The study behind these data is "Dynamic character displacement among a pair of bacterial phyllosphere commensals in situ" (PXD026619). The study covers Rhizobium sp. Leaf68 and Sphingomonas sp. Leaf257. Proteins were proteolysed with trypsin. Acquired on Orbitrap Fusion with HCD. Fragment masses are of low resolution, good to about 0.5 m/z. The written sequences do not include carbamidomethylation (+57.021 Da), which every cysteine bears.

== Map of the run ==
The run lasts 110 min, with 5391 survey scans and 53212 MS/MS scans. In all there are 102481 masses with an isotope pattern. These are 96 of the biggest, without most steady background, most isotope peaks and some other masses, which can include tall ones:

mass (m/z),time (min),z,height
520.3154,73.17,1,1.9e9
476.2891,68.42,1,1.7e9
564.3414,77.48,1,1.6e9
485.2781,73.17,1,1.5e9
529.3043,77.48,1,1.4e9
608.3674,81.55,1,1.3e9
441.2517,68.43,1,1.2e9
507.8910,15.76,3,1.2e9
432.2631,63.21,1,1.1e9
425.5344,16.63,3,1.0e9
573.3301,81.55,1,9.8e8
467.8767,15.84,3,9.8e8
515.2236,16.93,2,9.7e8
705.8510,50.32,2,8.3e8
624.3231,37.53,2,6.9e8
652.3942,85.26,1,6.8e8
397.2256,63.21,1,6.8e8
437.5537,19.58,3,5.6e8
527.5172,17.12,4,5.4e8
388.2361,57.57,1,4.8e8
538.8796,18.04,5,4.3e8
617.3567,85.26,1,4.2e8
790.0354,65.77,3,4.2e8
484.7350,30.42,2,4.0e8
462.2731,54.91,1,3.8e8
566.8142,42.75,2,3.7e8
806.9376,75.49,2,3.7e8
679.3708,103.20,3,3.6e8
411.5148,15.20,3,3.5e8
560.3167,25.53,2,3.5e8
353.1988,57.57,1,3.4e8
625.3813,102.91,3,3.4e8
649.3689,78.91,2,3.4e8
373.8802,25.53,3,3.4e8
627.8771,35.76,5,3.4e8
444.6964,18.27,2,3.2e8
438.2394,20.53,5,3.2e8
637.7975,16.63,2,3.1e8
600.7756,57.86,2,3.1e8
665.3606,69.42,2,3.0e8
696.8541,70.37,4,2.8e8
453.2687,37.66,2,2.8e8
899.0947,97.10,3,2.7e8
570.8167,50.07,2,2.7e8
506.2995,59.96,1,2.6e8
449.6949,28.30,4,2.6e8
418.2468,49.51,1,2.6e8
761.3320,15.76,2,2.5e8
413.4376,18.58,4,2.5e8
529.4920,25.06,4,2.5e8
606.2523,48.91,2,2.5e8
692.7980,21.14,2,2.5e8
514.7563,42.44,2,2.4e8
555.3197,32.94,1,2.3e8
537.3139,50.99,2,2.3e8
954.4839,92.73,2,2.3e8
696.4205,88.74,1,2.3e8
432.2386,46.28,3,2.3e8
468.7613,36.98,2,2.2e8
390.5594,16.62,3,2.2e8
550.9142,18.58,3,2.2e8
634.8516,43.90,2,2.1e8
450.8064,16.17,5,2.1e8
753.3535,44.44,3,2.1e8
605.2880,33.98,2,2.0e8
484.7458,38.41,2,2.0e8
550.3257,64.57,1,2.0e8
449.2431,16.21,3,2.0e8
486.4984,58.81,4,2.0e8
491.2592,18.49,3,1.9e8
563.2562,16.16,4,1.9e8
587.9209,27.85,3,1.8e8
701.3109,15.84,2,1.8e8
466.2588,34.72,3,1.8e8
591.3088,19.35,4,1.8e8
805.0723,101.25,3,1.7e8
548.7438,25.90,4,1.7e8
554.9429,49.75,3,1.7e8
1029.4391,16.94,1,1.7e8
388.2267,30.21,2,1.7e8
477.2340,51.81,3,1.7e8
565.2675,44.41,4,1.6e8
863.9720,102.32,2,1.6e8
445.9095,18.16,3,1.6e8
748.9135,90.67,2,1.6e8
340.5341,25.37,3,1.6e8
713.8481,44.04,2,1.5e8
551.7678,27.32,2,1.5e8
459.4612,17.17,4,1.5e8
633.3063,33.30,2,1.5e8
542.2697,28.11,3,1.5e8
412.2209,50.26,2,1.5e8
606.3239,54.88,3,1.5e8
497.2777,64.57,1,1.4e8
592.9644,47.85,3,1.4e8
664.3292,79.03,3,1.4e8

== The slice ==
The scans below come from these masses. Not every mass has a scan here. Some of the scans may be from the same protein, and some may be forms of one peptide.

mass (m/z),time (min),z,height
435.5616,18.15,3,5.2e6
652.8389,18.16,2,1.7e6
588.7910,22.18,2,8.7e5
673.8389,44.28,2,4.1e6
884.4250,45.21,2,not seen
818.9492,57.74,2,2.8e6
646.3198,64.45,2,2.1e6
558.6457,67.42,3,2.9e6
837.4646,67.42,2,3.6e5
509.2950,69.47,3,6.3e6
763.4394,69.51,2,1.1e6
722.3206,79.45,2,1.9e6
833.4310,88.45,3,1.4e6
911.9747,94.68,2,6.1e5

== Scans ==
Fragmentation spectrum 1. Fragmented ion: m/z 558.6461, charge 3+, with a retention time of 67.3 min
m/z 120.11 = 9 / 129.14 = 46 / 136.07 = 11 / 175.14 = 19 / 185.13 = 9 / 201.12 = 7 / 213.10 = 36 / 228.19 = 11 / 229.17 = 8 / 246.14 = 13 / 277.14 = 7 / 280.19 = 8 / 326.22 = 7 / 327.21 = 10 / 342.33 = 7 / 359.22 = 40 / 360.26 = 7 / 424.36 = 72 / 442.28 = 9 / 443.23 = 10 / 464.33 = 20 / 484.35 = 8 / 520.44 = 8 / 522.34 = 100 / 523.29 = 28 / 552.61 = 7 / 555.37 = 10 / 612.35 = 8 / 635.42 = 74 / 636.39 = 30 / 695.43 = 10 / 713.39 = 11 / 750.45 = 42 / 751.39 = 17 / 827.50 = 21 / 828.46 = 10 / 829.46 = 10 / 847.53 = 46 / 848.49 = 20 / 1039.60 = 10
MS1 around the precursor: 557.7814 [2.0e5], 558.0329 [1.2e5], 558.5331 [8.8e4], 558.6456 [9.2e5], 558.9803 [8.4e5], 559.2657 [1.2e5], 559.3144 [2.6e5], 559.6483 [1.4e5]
Top candidate: VKVDLGTNPDIYLAR
P(correct): 0.99
Other contenders: none in contention
Assigned peaks:
522.34  y4
635.42  y5
424.36  y7^2+
847.53  y7
750.45  y6
359.22  y3
636.39  y5 M+1
523.29  y4 M+1
827.50  b8
848.49  y7 M+1
175.14  y1
751.39  y6 M+1
246.14  y2
228.19  b2
713.39  b7
136.07  immonium Y
828.46  b8 M+1
327.21  b3
695.43  b7-H2O
1039.60  b10
555.37  b5
442.28  b4
612.35  b6
520.44  b10^2+
342.33  y3-NH3
552.61  precursor-H2O^3+
360.26  y3 M+1

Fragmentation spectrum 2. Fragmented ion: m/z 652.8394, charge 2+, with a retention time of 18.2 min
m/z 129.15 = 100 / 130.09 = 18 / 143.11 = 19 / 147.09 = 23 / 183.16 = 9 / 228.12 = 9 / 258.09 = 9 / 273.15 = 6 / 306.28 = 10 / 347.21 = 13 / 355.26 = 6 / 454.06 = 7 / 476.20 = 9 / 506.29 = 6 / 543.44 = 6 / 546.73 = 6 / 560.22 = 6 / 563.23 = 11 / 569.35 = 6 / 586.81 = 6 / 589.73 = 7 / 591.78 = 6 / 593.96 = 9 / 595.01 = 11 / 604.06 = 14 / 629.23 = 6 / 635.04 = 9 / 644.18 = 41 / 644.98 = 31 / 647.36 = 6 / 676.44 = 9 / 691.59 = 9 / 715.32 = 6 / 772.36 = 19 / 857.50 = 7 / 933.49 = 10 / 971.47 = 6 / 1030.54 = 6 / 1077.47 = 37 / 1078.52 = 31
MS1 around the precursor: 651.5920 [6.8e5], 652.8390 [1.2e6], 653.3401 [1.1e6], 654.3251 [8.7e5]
Top candidate: KVGSGAELSEAEK
P(correct): 0.99
Other contenders: none in contention
Assigned peaks:
129.15  y1-H2O
644.18  precursor-H2O^2+
1077.47  y11
1078.52  y11 M+1
147.09  y1
347.21  y3
563.23  y5
933.49  y9
306.28  b7-H2O^2+
258.09  y2-H2O
476.20  y4
676.44  y6
228.12  b2
629.23  b7
355.26  b4-NH3

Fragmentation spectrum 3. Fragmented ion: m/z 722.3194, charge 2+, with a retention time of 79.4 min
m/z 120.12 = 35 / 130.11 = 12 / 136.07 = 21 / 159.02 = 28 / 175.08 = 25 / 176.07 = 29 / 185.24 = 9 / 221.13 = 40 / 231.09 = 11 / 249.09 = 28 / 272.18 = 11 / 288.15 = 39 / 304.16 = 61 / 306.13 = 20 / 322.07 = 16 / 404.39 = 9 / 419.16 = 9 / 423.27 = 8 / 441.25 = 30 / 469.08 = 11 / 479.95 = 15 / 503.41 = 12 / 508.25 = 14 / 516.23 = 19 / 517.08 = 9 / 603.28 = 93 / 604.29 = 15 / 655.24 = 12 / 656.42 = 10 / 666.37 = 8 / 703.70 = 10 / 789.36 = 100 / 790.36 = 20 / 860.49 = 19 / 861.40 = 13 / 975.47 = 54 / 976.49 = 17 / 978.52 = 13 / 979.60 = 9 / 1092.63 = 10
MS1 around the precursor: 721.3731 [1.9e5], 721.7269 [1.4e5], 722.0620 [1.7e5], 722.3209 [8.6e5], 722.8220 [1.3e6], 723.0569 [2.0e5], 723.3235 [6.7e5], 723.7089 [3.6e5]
Top candidate: FTGYWWSPDER
P(correct): 0.99
Other contenders: none in contention
Assigned peaks:
789.36  y6
603.28  y5
304.16  y2
975.47  y7
221.13  a2
288.15  b3-H2O
441.25  a4
159.02  immonium W
249.09  b2
175.08  y1
136.07  immonium Y
790.36  y6 M+1
306.13  b3
516.23  y4
976.49  y7 M+1
604.29  y5 M+1
655.24  b5
231.09  b2-H2O
469.08  b4
419.16  y3
517.08  y4 M+1

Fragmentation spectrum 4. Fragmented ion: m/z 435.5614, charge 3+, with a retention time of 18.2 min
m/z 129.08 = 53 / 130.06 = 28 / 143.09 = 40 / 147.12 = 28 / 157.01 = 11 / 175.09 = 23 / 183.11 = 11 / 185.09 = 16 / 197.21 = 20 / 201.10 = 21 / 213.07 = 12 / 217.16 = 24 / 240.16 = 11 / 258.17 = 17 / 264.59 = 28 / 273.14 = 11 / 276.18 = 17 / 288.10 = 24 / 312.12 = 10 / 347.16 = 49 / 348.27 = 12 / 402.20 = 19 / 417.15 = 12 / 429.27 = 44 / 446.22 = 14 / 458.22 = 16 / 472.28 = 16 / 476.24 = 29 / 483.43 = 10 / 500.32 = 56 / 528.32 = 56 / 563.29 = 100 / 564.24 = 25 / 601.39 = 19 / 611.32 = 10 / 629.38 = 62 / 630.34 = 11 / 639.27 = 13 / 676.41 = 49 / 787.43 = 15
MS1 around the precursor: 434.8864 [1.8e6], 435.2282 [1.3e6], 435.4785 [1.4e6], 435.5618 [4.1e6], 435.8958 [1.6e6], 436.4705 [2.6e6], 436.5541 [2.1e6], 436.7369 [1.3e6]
The same neutral mass as scan 2, at another charge and at about the same time. Shared peaks include that scan's b7, y1, y3, y4, y5 and y6.
Top candidate: KVGSGAELSEAEK
P(correct): 0.99
Other contenders: none in contention
Assigned peaks:
563.29  y5
629.38  b7
500.32  b6
129.08  y1-H2O
676.41  y6
347.16  y3
429.27  b5
143.09  b3^2+
476.24  y4
147.12  y1
564.24  y5 M+1
258.17  y2-H2O
276.18  y2
458.22  y4-H2O or y9-H2O^2+
787.43  y7-H2O
630.34  b7 M+1
611.32  b7-H2O

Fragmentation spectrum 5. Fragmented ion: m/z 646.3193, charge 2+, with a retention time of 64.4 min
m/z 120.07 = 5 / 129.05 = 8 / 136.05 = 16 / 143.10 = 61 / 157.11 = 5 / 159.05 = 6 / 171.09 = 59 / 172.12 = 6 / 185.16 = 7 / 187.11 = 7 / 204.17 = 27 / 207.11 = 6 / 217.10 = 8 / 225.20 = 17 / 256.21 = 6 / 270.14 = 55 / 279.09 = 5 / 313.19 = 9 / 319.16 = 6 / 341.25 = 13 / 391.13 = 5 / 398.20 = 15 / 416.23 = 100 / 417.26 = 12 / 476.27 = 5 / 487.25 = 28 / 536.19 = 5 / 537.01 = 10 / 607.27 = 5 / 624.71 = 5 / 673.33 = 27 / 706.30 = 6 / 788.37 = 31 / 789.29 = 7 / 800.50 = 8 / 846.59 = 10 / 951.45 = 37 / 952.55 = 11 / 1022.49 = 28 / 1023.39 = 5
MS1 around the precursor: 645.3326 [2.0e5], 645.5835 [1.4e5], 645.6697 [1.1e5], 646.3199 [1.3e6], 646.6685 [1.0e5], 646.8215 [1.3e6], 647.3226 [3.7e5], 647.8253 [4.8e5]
Top candidate: GIVAYDWAPDGK
P(correct): 0.99
Other contenders: none in contention
Assigned peaks:
416.23  y4
143.10  a2
171.09  b2
270.14  b3
951.45  y8
788.37  y7
1022.49  y9
487.25  y5
673.33  y6
204.17  y2
136.05  immonium Y
398.20  y4-H2O
341.25  b4
417.26  y4 M+1
952.55  y8 M+1
313.19  a4
129.05  y1-H2O
187.11  y2-NH3
789.29  y7 M+1
159.05  immonium W
319.16  y3
1023.39  y9 M+1

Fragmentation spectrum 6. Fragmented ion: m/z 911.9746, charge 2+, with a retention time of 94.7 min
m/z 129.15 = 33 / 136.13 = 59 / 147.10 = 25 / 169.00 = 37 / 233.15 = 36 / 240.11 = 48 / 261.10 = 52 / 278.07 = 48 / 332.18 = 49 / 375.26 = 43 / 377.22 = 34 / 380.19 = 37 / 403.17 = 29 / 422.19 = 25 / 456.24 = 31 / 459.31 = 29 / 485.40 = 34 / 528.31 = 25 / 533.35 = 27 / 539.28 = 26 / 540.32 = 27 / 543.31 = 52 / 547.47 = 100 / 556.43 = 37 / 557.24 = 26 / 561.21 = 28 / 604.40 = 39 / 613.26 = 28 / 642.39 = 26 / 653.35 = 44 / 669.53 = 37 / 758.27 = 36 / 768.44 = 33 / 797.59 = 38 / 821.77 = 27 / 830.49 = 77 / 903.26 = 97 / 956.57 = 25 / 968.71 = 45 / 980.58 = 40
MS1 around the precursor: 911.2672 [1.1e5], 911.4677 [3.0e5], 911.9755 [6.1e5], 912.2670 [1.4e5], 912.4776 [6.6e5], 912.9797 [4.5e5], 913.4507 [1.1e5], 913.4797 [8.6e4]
Top candidate: YPAAGTPNALVDLYVMK
P(correct): 0.99
Other contenders: none in contention
Assigned peaks:
903.26  precursor-H2O^2+
830.49  y16^2+
261.10  b2
543.31  b6-H2O
332.18  b3
278.07  y2
653.35  y5
980.58  y8
233.15  a2
377.22  y3
768.44  y6
129.15  y1-H2O
403.17  b4
561.21  b6
540.32  y4
533.35  a6
956.57  b10
147.10  y1

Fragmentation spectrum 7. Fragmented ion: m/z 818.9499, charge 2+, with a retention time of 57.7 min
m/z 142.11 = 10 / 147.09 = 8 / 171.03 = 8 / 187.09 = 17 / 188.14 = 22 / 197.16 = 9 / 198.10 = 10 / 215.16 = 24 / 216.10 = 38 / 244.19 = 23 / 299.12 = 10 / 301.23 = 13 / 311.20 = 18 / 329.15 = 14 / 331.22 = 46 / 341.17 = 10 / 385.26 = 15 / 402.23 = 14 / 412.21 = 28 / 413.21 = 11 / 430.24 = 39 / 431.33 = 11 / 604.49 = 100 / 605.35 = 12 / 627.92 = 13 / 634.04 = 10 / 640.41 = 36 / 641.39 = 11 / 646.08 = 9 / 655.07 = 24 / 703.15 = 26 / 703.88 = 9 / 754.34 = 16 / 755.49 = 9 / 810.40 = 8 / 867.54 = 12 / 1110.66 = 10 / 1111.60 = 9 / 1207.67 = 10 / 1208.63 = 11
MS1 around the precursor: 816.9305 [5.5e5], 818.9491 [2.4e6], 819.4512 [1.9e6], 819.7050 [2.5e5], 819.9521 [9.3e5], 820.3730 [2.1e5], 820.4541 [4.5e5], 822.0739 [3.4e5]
Top candidate: LTNTPGGELNPIVSPK
P(correct): 0.99
Other contenders: none in contention
Assigned peaks:
604.49  y12^2+
331.22  y3
430.24  y4 or b4
640.41  y6
412.21  b4-H2O
655.07  y13^2+
215.16  b2
244.19  y2
311.20  b3-H2O
187.09  a2
754.34  y7
329.15  b3
402.23  a4
301.23  a3
867.54  y8
198.10  b2-NH3
1110.66  y11
1207.67  y12 or b12
1111.60  y11 M+1
197.16  b2-H2O
755.49  y7 M+1
147.09  y1

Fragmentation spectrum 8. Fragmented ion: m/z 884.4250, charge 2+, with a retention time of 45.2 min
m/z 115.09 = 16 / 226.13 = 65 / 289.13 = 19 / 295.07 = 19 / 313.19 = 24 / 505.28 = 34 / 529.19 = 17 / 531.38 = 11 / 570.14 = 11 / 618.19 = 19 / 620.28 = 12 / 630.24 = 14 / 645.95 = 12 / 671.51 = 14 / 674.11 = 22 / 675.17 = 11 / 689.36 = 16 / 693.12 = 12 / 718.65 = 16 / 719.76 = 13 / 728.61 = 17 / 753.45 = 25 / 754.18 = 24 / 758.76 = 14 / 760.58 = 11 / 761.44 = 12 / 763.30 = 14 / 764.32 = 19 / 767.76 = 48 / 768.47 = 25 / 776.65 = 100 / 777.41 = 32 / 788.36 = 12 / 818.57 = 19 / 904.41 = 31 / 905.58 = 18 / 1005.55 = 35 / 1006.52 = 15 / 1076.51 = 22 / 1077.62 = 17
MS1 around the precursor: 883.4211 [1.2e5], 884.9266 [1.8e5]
Top candidate: TDPQSYATSQAITDAAK
P(correct): 0.99
Other contenders: none in contention
Assigned peaks:
776.65  y15^2+
1005.55  y10
505.28  y5
904.41  y9
1076.51  y11
289.13  y3
618.19  y6
905.58  y9 M+1
529.19  b5
1077.62  y11 M+1
689.36  y7
1006.52  y10 M+1
763.30  b7
620.28  y12^2+

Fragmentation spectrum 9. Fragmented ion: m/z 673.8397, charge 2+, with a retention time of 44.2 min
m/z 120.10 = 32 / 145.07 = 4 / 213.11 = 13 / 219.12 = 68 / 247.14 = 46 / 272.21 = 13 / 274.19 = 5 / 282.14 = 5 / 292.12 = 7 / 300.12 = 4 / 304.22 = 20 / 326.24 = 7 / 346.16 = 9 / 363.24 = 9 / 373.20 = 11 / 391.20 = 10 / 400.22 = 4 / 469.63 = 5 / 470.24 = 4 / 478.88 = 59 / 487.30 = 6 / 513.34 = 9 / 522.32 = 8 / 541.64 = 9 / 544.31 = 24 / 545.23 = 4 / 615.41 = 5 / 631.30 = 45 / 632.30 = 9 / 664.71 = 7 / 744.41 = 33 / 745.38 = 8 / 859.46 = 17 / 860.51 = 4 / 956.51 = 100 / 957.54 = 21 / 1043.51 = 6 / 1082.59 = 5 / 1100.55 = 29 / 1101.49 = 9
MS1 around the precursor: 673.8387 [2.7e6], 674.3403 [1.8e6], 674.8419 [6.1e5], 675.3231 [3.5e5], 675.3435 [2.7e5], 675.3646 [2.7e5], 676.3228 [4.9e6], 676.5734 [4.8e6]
Top candidate: VFGSPDLSGSQPR
P(correct): 0.99
Other contenders: none in contention
Assigned peaks:
956.51  y9
219.12  a2
478.88  y9^2+
247.14  b2
631.30  y6
744.41  y7
120.10  immonium F
1100.55  y11
544.31  y5
957.54  y9 M+1
304.22  b3
859.46  y8
272.21  y2
373.20  b4-H2O
391.20  b4
632.30  y6 M+1
513.34  y10-H2O^2+
1101.49  y11 M+1
363.24  a4
522.32  y10^2+
745.38  y7 M+1
1043.51  y10
487.30  y4
615.41  y12-H2O^2+
1082.59  y11-H2O
400.22  y3
545.23  y5 M+1

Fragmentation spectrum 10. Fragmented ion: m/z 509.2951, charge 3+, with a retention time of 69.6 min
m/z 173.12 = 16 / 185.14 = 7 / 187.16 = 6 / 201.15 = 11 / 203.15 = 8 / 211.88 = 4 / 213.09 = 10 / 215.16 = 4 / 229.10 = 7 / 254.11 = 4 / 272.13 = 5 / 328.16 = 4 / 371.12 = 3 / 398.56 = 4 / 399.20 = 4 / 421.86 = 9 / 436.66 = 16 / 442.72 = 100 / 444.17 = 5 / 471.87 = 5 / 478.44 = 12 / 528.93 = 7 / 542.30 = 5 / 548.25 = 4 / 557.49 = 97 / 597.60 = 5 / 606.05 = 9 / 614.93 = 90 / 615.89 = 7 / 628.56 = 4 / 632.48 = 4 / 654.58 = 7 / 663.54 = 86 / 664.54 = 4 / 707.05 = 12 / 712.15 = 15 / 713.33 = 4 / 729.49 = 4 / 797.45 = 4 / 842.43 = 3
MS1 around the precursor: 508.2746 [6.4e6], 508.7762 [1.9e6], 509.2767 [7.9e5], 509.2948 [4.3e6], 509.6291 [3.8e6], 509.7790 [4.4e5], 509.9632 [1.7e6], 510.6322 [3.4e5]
Top candidate: LSPDGTLLTSLRPR
P(correct): 0.99
Other contenders: none in contention
Assigned peaks:
442.72  y12^3+
557.49  y10^2+
614.93  y11^2+
663.54  y12^2+
436.66  y12-H2O^3+
173.12  a2
478.44  y8^2+
707.05  y13^2+
201.15  b2
421.86  y7^2+
606.05  y11-H2O^2+
528.93  y9^2+
272.13  y2
729.49  y6
797.45  b8
399.20  b8^2+
842.43  y7

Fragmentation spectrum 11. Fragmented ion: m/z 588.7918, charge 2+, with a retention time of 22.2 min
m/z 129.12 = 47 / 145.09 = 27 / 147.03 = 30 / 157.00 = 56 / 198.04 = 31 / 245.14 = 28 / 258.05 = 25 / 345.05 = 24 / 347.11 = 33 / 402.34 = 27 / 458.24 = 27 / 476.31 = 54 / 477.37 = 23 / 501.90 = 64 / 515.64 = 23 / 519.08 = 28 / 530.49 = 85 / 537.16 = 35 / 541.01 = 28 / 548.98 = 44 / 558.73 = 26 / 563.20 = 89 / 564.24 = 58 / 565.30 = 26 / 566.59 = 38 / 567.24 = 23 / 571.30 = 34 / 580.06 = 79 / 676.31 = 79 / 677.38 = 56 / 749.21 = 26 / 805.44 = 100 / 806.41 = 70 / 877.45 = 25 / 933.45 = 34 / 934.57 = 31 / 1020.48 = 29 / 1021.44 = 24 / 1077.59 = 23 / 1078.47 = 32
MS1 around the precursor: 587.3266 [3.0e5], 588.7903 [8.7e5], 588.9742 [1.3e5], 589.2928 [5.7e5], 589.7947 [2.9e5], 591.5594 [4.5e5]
Relative to scan 4, the neutral mass is about 128.09 Da lighter. Recurring here: that scan's y1, y3, y4, y5 and y6.
Top candidate: VGSGAELSEAEK
P(correct): 0.99
Other contenders: none in contention
Assigned peaks:
805.44  y7
563.20  y5
580.06  precursor-H2O^2+
676.31  y6
157.00  b2
476.31  y4
129.12  a2 or y1-H2O
933.45  y9
347.11  y3
147.03  y1
1020.48  y10
458.24  y4-H2O or y9-H2O^2+
258.05  y2-H2O
1021.44  y10 M+1
1077.59  y11
477.37  y4 M+1

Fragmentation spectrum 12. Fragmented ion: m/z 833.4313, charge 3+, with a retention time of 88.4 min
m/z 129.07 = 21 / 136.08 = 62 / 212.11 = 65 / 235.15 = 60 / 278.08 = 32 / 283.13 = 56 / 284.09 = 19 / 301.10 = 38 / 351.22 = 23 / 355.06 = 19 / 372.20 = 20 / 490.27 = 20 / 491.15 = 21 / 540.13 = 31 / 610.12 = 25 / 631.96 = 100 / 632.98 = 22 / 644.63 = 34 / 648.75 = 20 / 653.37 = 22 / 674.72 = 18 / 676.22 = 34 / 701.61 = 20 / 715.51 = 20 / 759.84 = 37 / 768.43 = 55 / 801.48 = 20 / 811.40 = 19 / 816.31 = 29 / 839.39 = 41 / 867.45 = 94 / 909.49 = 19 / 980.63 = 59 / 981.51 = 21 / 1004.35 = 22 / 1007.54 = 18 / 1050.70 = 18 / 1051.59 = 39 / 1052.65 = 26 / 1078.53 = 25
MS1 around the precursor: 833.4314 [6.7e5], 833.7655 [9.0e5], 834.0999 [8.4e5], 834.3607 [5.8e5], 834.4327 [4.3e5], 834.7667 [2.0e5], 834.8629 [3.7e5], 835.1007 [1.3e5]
Against scan 6, this peptide measures about 675.34 Da heavier. Recurring here: that scan's y2, y4, y5, y6 and y8. Shifted by that mass: scan 6's b3 to 1007.54 (b8 here), b4 to 1078.53 (b9 here).
Top candidate: VYEQRYPAAGTPNALVDLYVMK
P(correct): 0.99
Other contenders: none in contention
Assigned peaks:
631.96  y11^2+
867.45  y7
136.08  immonium Y
235.15  a2
980.63  y8
768.43  y6
839.39  b6
1051.59  y9
759.84  b14^2+
676.22  b5
278.08  y2
540.13  y4
816.31  b15^2+
1052.65  y9 M+1
1078.53  b9
653.37  y5
981.51  y8 M+1
129.07  y1-H2O
715.51  b13-H2O^2+
811.40  a6
1007.54  b8

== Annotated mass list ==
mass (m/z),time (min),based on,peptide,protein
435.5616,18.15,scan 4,KVGSGAELSEAEK,Peptidase S9 (A0A147J246)
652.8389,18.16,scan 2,KVGSGAELSEAEK,Peptidase S9 (A0A147J246)
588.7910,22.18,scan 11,VGSGAELSEAEK,Peptidase S9 (A0A147J246)
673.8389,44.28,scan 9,VFGSPDLSGSQPR,Peptidase S9 (A0A147J246)
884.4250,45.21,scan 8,TDPQSYATSQAITDAAK,a variant or close relative of Peptidase S9 (A0A147J246)
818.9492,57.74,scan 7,LTNTPGGELNPIVSPK,Peptidase S9 (A0A147J246)
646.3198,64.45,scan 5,GIVAYDWAPDGK,Peptidase S9 (A0A147J246)
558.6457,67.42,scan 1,VKVDLGTNPDIYLAR,Peptidase S9 (A0A147J246)
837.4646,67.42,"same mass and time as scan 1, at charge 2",VKVDLGTNPDIYLAR,Peptidase S9 (A0A147J246)
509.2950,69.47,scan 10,LSPDGTLLTSLRPR,Peptidase S9 (A0A147J246)
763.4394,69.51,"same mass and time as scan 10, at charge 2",LSPDGTLLTSLRPR,Peptidase S9 (A0A147J246)
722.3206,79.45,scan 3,FTGYWWSPDER,Peptidase S9 (A0A147J246)
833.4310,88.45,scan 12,VYEQRYPAAGTPNALVDLYVMK,Peptidase S9 (A0A147J246)
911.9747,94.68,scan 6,YPAAGTPNALVDLYVMK,Peptidase S9 (A0A147J246)

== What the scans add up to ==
- Scans 1, 2, 3, 4, 5, 6, 7, 8, 9, 10, 11 and 12: 11 peptides of Peptidase S9 (SB4_03005, A0A147J246, Sphingomonas sanguinis) or of its close relatives.